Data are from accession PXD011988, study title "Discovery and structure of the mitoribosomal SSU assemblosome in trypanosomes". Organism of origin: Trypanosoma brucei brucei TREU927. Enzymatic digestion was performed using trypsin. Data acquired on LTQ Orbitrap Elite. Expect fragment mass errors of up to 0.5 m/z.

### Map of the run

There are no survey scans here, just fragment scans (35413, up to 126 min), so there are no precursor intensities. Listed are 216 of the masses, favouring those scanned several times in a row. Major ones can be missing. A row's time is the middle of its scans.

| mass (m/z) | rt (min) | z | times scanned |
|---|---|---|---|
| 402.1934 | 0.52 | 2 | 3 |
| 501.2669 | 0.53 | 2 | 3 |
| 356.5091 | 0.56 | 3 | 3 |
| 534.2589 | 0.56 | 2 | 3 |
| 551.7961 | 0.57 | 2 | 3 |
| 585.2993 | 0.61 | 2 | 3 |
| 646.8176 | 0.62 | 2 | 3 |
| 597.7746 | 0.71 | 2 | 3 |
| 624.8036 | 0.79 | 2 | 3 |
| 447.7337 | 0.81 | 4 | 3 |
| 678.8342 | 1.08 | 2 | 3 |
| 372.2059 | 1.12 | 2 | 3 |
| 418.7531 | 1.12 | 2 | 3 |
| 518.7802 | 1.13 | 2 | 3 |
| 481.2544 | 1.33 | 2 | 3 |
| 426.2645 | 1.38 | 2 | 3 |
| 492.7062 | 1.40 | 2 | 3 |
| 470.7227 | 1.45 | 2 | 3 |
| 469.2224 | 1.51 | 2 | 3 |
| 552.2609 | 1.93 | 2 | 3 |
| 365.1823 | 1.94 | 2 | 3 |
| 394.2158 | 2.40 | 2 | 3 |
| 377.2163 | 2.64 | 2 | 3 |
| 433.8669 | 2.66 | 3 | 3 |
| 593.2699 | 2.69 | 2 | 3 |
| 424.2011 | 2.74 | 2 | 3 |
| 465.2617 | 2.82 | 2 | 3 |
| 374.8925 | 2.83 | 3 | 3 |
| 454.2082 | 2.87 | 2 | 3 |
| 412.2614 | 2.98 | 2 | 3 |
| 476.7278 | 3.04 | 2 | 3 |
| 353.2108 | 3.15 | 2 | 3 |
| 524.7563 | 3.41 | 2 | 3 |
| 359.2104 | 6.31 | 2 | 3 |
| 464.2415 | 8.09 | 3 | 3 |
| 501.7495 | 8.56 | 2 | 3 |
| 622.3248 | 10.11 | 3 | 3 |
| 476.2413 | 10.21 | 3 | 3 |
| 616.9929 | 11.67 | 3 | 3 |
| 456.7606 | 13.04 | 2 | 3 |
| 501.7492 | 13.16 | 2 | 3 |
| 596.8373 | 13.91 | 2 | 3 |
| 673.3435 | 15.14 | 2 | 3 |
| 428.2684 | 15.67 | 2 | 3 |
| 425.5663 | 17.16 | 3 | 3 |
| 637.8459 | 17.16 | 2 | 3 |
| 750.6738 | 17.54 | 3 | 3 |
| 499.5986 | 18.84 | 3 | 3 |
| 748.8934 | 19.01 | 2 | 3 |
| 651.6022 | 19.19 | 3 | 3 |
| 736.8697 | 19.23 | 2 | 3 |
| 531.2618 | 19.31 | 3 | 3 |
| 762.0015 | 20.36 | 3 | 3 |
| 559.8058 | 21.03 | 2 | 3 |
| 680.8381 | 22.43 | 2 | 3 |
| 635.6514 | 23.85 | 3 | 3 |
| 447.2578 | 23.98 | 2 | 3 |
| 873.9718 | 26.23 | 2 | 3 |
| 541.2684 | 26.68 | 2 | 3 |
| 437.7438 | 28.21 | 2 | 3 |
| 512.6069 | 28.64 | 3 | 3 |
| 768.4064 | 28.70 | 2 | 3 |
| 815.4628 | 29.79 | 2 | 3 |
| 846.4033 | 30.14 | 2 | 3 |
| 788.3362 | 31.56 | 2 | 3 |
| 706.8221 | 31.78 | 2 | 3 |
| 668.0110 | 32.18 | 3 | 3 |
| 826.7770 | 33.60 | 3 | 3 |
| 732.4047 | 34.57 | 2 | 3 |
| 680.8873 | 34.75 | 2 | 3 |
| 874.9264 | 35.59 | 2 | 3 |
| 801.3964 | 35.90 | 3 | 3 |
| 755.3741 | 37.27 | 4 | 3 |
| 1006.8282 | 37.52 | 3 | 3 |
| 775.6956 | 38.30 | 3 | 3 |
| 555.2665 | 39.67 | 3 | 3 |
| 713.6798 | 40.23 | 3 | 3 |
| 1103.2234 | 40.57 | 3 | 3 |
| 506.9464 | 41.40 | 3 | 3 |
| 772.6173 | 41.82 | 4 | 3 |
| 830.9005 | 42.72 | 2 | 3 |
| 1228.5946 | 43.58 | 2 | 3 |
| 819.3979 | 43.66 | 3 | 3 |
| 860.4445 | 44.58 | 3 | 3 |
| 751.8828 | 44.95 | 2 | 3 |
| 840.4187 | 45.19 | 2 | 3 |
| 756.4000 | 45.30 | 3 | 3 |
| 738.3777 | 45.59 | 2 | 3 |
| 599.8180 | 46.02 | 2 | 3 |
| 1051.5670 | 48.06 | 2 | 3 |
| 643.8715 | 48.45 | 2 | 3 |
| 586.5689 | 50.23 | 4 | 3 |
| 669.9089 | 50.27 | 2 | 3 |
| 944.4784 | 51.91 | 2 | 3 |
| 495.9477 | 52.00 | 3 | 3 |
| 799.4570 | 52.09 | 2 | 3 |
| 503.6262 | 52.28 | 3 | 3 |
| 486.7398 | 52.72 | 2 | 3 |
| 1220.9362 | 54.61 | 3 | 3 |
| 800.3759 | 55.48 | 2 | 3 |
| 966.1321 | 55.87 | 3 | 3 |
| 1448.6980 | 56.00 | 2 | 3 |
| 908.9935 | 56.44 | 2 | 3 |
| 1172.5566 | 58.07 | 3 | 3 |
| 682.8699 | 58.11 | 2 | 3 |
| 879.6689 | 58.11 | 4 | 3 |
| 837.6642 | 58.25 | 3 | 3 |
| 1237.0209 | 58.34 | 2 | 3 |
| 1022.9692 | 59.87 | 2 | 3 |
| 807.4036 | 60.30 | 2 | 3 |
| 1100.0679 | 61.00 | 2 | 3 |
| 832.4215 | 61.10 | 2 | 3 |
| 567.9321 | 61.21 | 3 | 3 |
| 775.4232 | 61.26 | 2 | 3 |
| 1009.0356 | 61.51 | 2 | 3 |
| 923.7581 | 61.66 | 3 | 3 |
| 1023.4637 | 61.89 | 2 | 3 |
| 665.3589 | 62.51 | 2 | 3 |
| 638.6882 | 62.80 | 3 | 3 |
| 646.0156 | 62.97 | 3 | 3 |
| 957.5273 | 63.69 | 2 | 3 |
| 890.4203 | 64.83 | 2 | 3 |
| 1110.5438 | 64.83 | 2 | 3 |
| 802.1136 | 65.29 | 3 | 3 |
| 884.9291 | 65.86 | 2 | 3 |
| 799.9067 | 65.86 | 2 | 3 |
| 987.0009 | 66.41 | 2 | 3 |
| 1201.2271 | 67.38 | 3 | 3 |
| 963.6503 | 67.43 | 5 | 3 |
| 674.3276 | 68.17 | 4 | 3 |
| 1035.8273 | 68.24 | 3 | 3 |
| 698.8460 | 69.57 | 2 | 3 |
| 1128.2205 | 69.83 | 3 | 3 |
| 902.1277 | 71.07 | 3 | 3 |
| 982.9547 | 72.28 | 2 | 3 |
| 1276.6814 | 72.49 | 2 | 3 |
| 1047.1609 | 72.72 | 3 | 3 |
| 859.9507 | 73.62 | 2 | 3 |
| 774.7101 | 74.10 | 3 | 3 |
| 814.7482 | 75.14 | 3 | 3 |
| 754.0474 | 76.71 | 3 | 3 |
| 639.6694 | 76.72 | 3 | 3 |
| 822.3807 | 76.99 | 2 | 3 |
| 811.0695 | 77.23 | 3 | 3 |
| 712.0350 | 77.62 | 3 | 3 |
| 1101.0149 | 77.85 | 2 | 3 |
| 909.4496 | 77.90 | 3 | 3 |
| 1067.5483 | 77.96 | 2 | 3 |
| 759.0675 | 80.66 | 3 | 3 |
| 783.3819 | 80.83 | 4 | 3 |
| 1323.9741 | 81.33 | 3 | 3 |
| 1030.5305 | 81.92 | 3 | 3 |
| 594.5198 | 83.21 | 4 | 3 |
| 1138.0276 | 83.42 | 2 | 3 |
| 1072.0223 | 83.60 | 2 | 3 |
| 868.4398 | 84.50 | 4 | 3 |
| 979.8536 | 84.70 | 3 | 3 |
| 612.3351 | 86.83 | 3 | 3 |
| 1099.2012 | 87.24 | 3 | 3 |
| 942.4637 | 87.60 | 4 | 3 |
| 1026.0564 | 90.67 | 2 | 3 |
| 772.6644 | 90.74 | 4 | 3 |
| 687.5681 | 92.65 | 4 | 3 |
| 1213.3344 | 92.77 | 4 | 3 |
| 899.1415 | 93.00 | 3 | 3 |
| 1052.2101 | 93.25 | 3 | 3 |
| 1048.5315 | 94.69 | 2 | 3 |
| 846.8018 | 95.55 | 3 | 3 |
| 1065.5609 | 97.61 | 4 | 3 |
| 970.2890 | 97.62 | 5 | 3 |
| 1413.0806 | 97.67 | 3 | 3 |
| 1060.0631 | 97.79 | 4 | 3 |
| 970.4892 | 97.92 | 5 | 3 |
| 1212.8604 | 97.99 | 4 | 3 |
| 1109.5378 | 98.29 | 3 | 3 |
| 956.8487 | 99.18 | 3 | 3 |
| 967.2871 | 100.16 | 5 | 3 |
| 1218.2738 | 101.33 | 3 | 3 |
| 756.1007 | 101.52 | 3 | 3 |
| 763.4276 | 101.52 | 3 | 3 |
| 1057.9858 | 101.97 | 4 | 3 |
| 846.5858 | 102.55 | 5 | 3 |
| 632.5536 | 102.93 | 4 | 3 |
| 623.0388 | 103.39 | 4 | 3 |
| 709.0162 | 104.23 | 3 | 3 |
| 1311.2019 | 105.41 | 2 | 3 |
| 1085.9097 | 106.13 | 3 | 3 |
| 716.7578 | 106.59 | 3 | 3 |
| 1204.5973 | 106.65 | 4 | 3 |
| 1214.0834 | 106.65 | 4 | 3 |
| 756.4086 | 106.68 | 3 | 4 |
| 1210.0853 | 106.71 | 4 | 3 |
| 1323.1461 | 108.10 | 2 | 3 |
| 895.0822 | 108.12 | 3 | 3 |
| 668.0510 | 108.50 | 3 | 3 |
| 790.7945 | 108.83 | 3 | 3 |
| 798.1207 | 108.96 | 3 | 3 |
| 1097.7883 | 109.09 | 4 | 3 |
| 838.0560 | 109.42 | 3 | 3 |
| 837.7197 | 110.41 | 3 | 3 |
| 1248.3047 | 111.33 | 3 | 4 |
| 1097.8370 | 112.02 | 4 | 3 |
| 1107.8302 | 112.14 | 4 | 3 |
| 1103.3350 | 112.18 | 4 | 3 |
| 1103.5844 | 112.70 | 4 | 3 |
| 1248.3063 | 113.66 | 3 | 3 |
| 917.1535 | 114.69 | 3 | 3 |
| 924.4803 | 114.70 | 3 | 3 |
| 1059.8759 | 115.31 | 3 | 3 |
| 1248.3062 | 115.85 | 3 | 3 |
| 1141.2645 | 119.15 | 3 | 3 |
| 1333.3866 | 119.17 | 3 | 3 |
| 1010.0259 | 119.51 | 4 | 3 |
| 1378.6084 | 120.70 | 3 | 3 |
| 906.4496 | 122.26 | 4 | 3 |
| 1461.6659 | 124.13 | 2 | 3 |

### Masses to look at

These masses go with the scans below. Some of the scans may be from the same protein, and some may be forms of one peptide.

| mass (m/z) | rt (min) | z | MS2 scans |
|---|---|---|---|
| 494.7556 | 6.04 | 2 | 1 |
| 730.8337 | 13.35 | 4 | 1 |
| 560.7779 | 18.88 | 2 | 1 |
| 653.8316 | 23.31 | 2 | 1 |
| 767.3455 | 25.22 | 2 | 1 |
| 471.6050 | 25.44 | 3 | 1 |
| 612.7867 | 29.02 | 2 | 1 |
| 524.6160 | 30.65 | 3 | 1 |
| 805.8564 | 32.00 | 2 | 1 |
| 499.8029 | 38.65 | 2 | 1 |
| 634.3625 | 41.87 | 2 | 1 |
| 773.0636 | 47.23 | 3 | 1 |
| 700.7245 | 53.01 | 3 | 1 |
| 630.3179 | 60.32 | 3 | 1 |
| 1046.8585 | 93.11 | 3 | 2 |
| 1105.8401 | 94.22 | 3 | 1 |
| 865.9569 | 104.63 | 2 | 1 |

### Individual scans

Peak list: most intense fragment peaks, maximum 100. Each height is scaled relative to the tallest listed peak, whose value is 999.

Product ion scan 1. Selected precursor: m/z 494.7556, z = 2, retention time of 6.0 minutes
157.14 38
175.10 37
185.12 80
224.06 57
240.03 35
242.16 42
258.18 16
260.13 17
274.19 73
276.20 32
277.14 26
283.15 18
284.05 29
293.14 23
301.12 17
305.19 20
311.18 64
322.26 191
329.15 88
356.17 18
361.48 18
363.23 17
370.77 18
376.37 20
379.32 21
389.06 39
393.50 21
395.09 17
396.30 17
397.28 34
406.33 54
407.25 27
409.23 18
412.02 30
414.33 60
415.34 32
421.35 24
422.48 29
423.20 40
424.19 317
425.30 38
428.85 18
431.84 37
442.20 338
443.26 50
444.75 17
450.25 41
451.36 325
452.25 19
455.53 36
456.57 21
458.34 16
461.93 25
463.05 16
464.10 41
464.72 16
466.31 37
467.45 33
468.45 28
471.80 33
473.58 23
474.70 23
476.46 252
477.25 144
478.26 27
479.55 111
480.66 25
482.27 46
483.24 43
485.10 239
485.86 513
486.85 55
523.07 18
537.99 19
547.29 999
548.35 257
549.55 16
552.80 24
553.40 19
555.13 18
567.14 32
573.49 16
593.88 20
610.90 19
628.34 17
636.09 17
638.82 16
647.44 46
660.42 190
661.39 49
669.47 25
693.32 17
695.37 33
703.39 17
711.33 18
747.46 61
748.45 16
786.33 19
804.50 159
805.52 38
Ions assigned:
175.10  y1
185.12  b2
224.06  b3-H2O
242.16  b3
276.20  y2
311.18  b4-H2O
329.15  b4
424.19  b5-H2O
425.30  b5-H2O iso1
442.20  b5
443.26  b5 iso1
450.25  y4
451.36  y9++
485.86  precursor-H2O++
547.29  y5
548.35  y5 iso1
660.42  y6
661.39  y6 iso1
695.37  b8-H2O
747.46  y7
748.45  y7 iso1
804.50  y8
805.52  y8 iso1
Putative IDs: {"SPGSLPSSTR": "99%"}

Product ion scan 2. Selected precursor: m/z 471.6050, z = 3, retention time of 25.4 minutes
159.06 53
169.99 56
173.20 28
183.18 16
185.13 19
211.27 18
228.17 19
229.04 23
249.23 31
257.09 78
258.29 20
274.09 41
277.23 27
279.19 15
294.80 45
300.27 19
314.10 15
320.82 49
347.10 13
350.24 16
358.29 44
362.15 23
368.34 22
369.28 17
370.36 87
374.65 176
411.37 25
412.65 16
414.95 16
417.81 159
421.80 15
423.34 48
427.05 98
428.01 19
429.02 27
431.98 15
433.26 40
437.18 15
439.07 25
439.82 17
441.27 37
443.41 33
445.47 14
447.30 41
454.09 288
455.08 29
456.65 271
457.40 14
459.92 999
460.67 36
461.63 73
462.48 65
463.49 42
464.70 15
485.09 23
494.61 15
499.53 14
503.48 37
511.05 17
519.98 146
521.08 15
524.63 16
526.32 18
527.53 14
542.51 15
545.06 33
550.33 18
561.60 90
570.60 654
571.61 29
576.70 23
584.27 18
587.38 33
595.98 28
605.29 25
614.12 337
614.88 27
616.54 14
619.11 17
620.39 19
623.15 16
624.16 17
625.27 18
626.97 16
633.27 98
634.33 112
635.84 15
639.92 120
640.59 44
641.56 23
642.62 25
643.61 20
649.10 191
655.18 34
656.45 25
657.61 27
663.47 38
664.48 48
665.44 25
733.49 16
Ions assigned:
274.09  b2
370.36  y6++
417.81  y7-H2O++
427.05  y7++
503.48  y4
519.98  y9++
570.60  y10++
614.12  y11++
634.33  b11++
Putative IDs: {"WSTVSLVHSLRK": "95%"}

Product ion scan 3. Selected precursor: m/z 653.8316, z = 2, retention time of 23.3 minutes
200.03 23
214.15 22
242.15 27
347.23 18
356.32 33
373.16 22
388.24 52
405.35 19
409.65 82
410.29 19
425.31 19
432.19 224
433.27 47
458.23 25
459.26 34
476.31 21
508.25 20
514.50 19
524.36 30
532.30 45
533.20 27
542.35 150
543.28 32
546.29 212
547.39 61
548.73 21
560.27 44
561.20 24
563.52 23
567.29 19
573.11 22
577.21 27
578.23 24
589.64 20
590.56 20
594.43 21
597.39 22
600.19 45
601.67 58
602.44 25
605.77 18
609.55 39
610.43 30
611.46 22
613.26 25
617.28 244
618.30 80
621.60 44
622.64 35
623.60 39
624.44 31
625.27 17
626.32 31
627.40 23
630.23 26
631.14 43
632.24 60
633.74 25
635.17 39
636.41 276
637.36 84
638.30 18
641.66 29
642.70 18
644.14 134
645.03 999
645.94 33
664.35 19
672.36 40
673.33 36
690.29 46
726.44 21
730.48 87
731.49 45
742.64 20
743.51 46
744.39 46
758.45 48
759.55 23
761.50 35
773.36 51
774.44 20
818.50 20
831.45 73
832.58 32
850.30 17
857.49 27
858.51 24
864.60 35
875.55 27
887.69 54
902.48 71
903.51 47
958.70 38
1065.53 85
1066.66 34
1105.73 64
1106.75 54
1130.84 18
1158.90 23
Ions assigned:
214.15  a2
242.15  b2
388.24  b3-NH3
432.19  y3
433.27  y3 iso1
458.23  b4-H2O
459.26  b4-NH3
476.31  b4
546.29  y4
547.39  y4 iso1
560.27  b5-NH3
617.28  y5
618.30  y5 iso1
645.03  precursor-H2O++
672.36  b6-H2O
730.48  y6
731.49  y6 iso1
743.51  b7-H2O
744.39  b7-NH3
761.50  b7
831.45  y7
832.58  y7 iso1
857.49  b8-H2O
875.55  b8
902.48  y8
903.51  y8 iso1
1065.53  y9
1066.66  y9 iso1
Putative IDs: {"QIYATIANPC(+57.02)R": "99%"}

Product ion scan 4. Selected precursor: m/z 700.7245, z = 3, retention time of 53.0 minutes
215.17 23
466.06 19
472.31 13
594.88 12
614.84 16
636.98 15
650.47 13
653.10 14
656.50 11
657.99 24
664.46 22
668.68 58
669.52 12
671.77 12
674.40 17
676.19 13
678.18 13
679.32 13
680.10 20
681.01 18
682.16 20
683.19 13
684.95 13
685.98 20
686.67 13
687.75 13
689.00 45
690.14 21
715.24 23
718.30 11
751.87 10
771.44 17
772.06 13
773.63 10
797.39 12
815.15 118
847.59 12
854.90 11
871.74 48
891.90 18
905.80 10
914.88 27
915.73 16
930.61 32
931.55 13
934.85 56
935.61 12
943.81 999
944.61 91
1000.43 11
Ions assigned:
215.17  b2
715.24  y13++
815.15  y15++
871.74  y16++
914.88  y17++
930.61  y8
931.55  y8 iso1
943.81  y18++
Putative IDs: {"TIGSLSLSLVAKPLTEEEGR": "99%"}

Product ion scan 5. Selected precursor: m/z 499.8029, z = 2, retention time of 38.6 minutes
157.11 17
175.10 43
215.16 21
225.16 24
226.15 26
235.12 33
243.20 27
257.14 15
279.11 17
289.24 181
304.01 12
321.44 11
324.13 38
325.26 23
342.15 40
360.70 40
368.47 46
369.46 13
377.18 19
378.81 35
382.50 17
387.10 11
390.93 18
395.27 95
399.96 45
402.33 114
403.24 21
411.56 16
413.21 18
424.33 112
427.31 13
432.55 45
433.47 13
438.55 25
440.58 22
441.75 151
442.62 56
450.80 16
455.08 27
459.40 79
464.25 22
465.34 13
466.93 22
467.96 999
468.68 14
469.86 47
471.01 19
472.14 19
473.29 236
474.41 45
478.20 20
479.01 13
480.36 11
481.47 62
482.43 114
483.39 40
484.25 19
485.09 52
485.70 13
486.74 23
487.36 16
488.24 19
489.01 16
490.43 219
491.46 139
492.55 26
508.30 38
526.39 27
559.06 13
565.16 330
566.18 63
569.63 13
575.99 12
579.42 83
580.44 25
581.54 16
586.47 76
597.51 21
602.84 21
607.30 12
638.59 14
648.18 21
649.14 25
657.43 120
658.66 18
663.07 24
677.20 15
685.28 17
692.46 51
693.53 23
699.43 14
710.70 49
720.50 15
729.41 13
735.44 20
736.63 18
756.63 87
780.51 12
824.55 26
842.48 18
Ions assigned:
175.10  y1
225.16  b2-H2O
243.20  b2
289.24  y3
395.27  b4-H2O
402.33  y4
403.24  y4 iso1
473.29  y5
474.41  y5 iso1
508.30  b5-H2O
526.39  b5
579.42  b6-H2O
580.44  b6-H2O iso1
586.47  y6
597.51  b6
657.43  y7
692.46  b7-H2O
693.53  b7-H2O iso1
756.63  y8
824.55  b9
Putative IDs: {"ELVALALGGR": "99%"}

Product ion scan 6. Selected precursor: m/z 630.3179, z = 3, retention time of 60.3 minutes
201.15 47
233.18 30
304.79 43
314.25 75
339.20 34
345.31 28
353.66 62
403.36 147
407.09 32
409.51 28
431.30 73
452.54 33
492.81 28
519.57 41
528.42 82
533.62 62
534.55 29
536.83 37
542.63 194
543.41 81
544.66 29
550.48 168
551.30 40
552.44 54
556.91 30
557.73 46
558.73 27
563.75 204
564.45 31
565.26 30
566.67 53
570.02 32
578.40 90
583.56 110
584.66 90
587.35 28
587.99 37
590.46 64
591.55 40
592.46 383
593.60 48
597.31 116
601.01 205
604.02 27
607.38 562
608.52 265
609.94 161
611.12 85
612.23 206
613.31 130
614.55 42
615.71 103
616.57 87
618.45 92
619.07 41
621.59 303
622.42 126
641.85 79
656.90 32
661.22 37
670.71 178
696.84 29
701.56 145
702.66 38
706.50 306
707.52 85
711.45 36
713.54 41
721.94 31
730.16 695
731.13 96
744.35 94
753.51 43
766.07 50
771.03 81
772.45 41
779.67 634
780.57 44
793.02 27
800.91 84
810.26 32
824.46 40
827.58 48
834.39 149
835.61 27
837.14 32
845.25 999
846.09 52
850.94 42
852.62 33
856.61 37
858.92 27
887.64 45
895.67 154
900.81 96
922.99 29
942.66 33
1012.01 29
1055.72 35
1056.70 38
Ions assigned:
201.15  b2
314.25  b3-H2O
403.36  y3
431.30  b4
528.42  b10++
550.48  y4
551.30  y4 iso1
563.75  y15+++
583.56  b11-H2O++
592.46  b11++
607.38  y5
608.52  y5 iso1
670.71  b13++
701.56  y12++
706.50  y6
707.52  y6 iso1
730.16  y13++
744.35  b14++
779.67  y14++
827.58  b8
845.25  y15++
895.67  y16++
Putative IDs: {"VTMVGAMHDIQVGFLDR": "99%"}

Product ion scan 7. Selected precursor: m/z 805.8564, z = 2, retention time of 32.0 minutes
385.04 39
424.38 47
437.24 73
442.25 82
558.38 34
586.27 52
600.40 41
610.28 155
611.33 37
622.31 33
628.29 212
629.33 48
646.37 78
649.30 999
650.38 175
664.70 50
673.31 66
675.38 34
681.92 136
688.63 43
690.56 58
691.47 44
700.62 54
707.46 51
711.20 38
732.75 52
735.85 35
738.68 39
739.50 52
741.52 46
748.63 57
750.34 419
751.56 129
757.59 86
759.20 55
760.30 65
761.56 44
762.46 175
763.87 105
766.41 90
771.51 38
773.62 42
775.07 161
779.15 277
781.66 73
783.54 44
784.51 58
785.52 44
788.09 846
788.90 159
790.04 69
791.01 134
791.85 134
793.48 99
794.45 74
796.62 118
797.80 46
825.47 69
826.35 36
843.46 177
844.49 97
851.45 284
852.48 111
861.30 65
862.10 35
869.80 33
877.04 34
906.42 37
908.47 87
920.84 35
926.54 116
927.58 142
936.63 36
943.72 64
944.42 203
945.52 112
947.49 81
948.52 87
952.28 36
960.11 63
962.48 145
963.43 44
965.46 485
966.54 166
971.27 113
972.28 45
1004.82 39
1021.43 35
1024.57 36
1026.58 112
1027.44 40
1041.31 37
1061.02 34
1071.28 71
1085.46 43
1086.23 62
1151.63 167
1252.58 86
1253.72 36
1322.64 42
Ions assigned:
437.24  y3
442.25  b4-H2O
628.29  b5-H2O
646.37  b5
649.30  y5
650.38  y5 iso1
750.34  y6
760.30  b6
843.46  b7-H2O
844.49  b7-H2O iso1
851.45  y7
852.48  y7 iso1
944.42  b8-H2O
945.52  b8-H2O iso1
947.49  y8-H2O
962.48  b8
963.43  b8 iso1
965.46  y8
966.54  y8 iso1
1151.63  y9
1252.58  y10
1253.72  y10 iso1
Putative IDs: {"ETQTWNTTPDFDR": "99%"}

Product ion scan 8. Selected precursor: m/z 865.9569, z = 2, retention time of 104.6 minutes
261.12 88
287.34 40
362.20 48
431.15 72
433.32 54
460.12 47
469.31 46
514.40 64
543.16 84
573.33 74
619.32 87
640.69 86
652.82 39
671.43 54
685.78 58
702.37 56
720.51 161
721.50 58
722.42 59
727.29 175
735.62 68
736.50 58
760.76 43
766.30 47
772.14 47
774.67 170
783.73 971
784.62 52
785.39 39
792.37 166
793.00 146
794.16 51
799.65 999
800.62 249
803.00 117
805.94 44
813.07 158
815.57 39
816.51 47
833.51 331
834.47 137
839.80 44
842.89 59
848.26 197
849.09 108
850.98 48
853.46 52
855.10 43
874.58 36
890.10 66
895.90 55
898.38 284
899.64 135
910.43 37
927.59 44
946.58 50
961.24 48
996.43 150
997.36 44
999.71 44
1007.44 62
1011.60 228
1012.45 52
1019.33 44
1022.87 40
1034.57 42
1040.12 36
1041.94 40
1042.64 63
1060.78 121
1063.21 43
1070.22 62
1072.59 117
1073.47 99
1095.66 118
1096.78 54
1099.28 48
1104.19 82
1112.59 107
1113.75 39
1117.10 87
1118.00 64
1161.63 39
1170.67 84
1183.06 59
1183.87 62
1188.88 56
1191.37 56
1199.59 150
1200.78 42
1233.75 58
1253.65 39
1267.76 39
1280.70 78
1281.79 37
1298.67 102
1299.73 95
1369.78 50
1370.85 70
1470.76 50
Ions assigned:
261.12  y2
362.20  y3
433.32  y4
514.40  y5-H2O
543.16  b4
619.32  y6
671.43  b5
702.37  y7-H2O
720.51  y7
721.50  y7 iso1
785.39  b6
815.57  y8-H2O
833.51  y8
834.47  y8 iso1
898.38  b7
946.58  y9
1011.60  b8
1012.45  b8 iso1
1042.64  y10-H2O
1060.78  y10
1095.66  b9-NH3
1096.78  b9-NH3 iso1
1112.59  b9
1113.75  b9 iso1
1170.67  y11-H2O
1199.59  b10
1200.78  b10 iso1
1280.70  b11-H2O
1298.67  b11
1299.73  b11 iso1
1369.78  b12
1470.76  b13
Putative IDs: {"DWQLQNILTSVATLE": "90%"}

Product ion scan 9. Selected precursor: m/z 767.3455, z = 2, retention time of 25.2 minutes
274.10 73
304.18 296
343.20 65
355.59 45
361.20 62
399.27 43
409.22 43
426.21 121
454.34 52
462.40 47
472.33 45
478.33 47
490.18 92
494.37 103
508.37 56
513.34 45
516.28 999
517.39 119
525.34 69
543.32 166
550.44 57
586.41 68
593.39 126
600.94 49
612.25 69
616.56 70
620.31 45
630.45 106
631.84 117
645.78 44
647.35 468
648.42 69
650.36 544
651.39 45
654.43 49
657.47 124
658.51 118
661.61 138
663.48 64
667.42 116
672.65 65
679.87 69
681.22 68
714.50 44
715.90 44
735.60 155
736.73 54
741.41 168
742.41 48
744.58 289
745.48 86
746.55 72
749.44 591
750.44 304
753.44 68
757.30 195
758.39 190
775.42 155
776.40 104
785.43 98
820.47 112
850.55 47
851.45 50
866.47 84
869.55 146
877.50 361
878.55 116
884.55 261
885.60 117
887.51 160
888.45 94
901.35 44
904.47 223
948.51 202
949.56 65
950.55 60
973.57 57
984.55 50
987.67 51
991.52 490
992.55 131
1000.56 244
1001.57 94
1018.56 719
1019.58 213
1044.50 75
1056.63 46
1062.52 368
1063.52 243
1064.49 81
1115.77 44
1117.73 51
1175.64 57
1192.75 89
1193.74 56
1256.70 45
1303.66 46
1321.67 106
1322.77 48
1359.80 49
Ions assigned:
304.18  y2
454.34  b5-H2O
472.33  b5
516.28  y4
517.39  y4 iso1
525.34  b6-H2O
543.32  b6
630.45  b7
631.84  y11++
647.35  y5
648.42  y5 iso1
741.41  b8-H2O
742.41  b8-H2O iso1
757.30  y6-H2O
775.42  y6
869.55  b9-H2O
887.51  b9
888.45  b9 iso1
904.47  y7
973.57  y8-H2O
991.52  y8
992.55  y8 iso1
1000.56  b10-H2O
1001.57  b10-H2O iso1
1018.56  b10
1019.58  b10 iso1
1044.50  y9-H2O
1062.52  y9
1063.52  y9 iso1
1175.64  y10
Putative IDs: {"GDVSLASEQMPDER": "99%"}

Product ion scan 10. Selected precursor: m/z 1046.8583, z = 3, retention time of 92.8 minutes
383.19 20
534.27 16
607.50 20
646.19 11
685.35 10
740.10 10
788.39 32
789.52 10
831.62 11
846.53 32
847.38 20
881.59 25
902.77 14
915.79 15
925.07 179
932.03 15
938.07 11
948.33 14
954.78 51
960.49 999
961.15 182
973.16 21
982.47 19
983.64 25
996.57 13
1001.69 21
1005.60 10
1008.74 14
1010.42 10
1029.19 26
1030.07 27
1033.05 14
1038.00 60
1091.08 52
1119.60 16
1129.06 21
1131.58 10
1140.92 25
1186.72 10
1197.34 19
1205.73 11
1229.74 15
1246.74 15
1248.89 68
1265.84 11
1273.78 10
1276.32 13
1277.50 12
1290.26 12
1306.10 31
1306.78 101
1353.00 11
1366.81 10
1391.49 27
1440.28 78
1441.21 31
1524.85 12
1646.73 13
Ions assigned:
607.50  y5
960.49  b9
973.16  y18++
1140.92  y21++
1248.89  y23++
1306.10  y24++
1391.49  y26++
Putative IDs: {"LFPGIDSETYAALTSSVLSEEALHGLFDR": "90%"}

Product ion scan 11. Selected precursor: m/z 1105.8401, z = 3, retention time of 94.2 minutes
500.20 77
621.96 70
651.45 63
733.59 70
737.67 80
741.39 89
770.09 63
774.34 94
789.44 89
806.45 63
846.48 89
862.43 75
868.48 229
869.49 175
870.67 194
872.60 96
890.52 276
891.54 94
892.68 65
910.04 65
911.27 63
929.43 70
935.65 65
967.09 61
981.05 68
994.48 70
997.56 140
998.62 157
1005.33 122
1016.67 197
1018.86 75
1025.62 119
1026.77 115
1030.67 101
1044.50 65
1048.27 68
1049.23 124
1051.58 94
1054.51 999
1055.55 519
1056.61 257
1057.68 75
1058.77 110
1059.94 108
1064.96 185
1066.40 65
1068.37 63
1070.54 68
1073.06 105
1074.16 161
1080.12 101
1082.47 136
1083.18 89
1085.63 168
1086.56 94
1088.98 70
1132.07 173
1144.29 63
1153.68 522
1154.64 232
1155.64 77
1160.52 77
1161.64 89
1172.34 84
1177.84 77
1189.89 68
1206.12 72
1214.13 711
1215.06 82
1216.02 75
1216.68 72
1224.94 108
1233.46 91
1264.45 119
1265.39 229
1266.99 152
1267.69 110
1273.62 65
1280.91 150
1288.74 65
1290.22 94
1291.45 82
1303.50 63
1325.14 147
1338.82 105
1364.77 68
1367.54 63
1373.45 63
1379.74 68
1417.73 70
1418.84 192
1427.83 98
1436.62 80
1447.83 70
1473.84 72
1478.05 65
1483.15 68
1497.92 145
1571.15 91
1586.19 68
Ions assigned:
789.44  b6
868.48  y7
872.60  b7-H2O
890.52  b7
891.54  b7 iso1
910.04  b15++
935.65  y16++
981.05  b16-H2O++
997.56  y8
1016.67  b17-H2O++
1025.62  b17++
1054.51  y9
1055.55  y9 iso1
1073.06  b18-H2O++
1153.68  y10
1154.64  y10 iso1
1224.94  b21++
1264.45  y22++
1290.22  b22++
1417.73  b24-H2O++
1497.92  y13
1571.15  b27++
Putative IDs: {"MRDWSLTPNQC(+57.02)GQMLC(+57.02)AIVGEMSWFAAR": "90%"}

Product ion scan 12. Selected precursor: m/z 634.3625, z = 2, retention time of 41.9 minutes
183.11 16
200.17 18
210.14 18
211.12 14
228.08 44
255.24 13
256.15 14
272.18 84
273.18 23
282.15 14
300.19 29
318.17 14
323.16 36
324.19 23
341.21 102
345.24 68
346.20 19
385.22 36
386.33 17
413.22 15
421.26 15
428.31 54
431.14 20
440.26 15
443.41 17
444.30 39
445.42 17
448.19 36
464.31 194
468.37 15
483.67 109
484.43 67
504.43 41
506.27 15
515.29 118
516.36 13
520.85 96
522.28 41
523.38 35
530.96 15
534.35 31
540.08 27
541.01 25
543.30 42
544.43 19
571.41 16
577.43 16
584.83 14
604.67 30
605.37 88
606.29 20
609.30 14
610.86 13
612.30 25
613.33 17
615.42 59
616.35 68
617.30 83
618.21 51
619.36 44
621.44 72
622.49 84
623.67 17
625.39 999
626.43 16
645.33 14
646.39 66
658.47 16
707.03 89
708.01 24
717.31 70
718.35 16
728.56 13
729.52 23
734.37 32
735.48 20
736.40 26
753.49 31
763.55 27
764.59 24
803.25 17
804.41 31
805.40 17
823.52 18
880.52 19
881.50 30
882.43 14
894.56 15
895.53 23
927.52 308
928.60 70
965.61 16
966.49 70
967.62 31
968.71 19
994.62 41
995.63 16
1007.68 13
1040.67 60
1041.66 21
Ions assigned:
228.08  b2
323.16  b3-H2O
341.21  b3
428.31  y4
464.31  y9++
515.29  y5
516.36  y5 iso1
520.85  y10++
534.35  b5-NH3
605.37  b6-NH3
606.29  b6-NH3 iso1
622.49  b6
623.67  b6 iso1
625.39  precursor-H2O++
646.39  y6
717.31  y7
718.35  y7 iso1
736.40  b7-NH3
753.49  b7
927.52  y9
928.60  y9 iso1
1040.67  y10
1041.66  y10 iso1
Putative IDs: {"QVLPLAMSPVGR": "99%"}

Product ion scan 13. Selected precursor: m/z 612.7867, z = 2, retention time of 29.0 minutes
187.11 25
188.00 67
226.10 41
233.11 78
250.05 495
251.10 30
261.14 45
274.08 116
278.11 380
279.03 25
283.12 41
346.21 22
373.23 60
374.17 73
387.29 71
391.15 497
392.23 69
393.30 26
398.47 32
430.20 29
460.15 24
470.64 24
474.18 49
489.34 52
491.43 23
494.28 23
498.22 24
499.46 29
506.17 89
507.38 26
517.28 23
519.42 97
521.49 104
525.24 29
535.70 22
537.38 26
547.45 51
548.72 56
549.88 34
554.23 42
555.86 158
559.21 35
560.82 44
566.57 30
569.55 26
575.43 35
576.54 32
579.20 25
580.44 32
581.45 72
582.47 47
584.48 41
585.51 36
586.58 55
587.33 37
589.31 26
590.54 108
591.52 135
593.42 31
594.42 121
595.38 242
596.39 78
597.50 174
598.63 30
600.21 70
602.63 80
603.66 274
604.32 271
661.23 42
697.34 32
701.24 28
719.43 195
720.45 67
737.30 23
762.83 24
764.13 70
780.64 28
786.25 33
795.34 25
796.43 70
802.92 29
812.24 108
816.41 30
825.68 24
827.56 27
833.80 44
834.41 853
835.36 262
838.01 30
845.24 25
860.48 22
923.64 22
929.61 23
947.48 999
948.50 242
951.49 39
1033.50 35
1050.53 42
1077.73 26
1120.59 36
Ions assigned:
250.05  a2
261.14  b2-NH3
274.08  y2
278.11  b2
373.23  b3-H2O
374.17  b3-NH3
387.29  y3
391.15  b3
392.23  b3 iso1
506.17  b4
555.86  y9++
603.66  precursor-H2O++
604.32  y5
661.23  b6-NH3
719.43  y6
720.45  y6 iso1
816.41  y7-H2O
834.41  y7
835.36  y7 iso1
947.48  y8
948.50  y8 iso1
1033.50  b9-NH3
1050.53  b9
Putative IDs: {"NYLDDGC(+57.02)IVR": "99%"}

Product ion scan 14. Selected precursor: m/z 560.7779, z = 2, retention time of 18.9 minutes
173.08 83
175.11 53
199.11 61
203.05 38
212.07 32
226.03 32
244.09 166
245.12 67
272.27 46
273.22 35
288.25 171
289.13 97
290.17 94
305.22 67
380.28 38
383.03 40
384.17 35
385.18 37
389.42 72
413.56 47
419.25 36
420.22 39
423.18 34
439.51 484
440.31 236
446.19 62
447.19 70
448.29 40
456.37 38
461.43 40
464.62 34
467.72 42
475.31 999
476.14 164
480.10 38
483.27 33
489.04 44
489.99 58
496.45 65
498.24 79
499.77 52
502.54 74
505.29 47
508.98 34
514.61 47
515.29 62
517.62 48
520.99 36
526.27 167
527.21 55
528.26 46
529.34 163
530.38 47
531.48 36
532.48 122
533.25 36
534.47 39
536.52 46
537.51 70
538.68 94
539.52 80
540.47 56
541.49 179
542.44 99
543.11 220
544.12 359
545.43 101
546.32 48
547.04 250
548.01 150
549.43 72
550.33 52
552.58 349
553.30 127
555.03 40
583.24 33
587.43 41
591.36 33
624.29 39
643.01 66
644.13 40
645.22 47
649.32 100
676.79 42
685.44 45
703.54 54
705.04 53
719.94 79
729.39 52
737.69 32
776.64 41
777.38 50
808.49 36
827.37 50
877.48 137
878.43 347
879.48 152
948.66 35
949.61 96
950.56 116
Ions assigned:
173.08  b2
226.03  b3-H2O
244.09  b3
288.25  y3-NH3
305.22  y3
439.51  y8++
552.58  precursor-NH3++
649.32  y6
877.48  y8
Putative IDs: {"TAAPMC(+57.02)ALTGK": "40%", "another sequence or form": "60%"}

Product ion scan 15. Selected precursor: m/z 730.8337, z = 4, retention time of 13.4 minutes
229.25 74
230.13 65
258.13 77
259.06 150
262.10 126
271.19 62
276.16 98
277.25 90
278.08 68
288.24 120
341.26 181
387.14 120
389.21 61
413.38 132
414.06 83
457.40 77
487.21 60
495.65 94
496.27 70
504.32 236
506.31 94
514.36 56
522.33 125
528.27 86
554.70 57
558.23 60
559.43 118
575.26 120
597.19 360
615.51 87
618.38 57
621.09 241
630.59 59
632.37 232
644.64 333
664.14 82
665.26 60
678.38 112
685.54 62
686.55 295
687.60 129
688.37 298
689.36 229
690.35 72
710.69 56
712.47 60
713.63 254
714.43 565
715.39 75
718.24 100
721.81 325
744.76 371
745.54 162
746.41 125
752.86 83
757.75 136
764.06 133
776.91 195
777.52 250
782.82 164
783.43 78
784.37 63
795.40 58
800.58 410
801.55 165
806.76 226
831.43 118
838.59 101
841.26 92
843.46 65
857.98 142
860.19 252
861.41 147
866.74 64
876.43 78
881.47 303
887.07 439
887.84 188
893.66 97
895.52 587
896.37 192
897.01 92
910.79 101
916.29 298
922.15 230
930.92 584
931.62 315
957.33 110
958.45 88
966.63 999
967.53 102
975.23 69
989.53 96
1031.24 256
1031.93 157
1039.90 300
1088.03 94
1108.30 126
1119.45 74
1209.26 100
Ions assigned: no assignments
Putative IDs: no peptide assigned

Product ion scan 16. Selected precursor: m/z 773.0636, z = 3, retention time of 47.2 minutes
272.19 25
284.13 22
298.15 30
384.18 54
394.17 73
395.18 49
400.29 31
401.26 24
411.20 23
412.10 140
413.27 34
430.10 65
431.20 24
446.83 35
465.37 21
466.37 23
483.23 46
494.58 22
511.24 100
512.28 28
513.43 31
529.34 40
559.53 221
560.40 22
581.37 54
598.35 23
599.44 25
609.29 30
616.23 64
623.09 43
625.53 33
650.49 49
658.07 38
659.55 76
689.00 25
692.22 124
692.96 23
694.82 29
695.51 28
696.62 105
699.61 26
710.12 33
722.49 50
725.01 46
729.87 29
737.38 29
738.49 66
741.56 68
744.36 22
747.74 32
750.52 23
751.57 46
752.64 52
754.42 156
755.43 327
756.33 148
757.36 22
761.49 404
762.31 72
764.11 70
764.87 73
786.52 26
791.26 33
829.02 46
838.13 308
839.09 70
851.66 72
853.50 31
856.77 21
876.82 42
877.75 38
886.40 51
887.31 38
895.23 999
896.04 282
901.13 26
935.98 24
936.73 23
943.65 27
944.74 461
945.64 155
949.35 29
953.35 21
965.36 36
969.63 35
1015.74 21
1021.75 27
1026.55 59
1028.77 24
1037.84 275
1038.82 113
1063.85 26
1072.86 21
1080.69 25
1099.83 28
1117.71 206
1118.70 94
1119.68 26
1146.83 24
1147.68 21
Ions assigned:
272.19  y2
400.29  y3
412.10  b3-H2O
413.27  b3-H2O iso1
430.10  b3
431.20  b3 iso1
511.24  b4-H2O
513.43  y4
529.34  b4
559.53  y9++
692.22  y17+++
754.42  b6-H2O
755.43  b6-NH3
756.33  b6-NH3 iso1
838.13  y14++
895.23  y15++
944.74  y16++
1037.84  y17++
1117.71  y9
1118.70  y9 iso1
Putative IDs: {"ENWVNEPMSIPEQLHLKPR": "99%"}

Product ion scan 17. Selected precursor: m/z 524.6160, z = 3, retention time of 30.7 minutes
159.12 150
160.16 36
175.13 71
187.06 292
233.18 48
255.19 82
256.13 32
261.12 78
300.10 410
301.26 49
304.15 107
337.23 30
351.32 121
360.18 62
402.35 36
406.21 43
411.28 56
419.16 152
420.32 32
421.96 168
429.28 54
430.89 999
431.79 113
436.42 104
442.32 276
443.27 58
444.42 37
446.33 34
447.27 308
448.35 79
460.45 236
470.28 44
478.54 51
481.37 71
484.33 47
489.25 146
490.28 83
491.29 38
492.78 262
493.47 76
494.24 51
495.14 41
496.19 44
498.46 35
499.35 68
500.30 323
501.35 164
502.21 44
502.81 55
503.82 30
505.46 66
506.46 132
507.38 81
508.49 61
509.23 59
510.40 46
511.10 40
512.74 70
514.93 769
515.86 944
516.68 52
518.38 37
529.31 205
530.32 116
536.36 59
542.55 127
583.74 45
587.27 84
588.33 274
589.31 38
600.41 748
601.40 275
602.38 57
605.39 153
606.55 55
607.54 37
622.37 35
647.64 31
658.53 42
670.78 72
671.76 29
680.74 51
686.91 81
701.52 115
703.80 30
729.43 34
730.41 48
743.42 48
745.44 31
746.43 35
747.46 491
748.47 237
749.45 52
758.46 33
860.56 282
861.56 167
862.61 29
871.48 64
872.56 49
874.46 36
Ions assigned:
175.13  y1
300.10  b5++
351.32  y6++
360.18  y3
436.42  b7++
489.25  y4
492.78  b8++
542.55  b9++
588.33  y5
589.31  y5 iso1
701.52  y6
758.46  b6
871.48  b7
Putative IDs: {"KQPFPC(+57.02)IIVEQGR": "99%"}

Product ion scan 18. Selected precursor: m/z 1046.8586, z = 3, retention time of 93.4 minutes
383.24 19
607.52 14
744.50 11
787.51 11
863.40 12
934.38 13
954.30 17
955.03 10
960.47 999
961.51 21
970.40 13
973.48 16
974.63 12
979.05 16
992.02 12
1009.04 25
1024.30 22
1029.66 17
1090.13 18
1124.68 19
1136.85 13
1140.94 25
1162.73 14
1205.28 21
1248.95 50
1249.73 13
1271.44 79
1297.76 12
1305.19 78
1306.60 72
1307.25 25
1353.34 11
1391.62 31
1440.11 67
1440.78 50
The same precursor as scan 10. Recurring here: that scan's b9, y21++, y23++ and y26++.
Ions assigned:
960.47  b9
961.51  b9 iso1
1140.94  y21++
1205.28  y22++
1248.95  y23++
1306.60  y24++
1391.62  y26++
1440.11  y27++
Putative IDs: {"LFPGIDSETYAALTSSVLSEEALHGLFDR": "90%"}

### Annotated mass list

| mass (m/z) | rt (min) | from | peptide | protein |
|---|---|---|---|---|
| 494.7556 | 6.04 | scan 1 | SPGSLPSSTR | Tb927.8.680 |
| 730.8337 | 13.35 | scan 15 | unlabelled | - |
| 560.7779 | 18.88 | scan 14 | TAAPMC(+57.02)ALTGK (only a guess) | MP44 (Q387F6), if the peptide is right |
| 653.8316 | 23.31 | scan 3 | QIYATIANPC(+57.02)R | MP44 (Q387F6) |
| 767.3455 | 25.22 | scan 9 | GDVSLASEQMPDER | MP44 (Q387F6) |
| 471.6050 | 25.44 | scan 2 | WSTVSLVHSLRK | Tb927.8.680 |
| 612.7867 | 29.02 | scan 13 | NYLDDGC(+57.02)IVR | Tb927.8.680 |
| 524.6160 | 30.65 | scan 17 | KQPFPC(+57.02)IIVEQGR | Tb927.8.680 |
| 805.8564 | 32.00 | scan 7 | ETQTWNTTPDFDR | MP44 (Q387F6) |
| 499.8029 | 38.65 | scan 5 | ELVALALGGR | MP44 (Q387F6) |
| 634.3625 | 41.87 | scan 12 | QVLPLAMSPVGR | MP44 (Q387F6) |
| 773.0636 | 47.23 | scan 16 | ENWVNEPMSIPEQLHLKPR | MP44 (Q387F6) |
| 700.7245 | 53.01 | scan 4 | TIGSLSLSLVAKPLTEEEGR | MP44 (Q387F6) |
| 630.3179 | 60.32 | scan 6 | VTMVGAMHDIQVGFLDR | Tb927.8.680 |
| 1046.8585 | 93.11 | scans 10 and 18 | LFPGIDSETYAALTSSVLSEEALHGLFDR | MP44 (Q387F6) |
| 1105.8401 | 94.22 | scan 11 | MRDWSLTPNQC(+57.02)GQMLC(+57.02)AIVGEMSWFAAR | MP44 (Q387F6) |
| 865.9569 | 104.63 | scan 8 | DWQLQNILTSVATLE | Tb927.8.680 |

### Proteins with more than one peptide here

- Scans 1, 2, 6, 8, 13 and 17: 6 peptides of Uncharacterized protein Tb927.8.680, mitochondrial (Tb927.8.680, Q57YG2). These scans cover residues 17-33, 58-67, 102-111, 127-151 and 155-169 of its 169 residues.
- Scans 3, 4, 5, 7, 9, 10, 11, 12, 16 and 18: 9 peptides of MP44 (Tb11.03.0180, Q387F6). These scans cover residues 54-64, 104-116, 136-164, 179-206, 256-294, 345-370 and 373-382 of its 382 residues. Scan 14 may belong here too.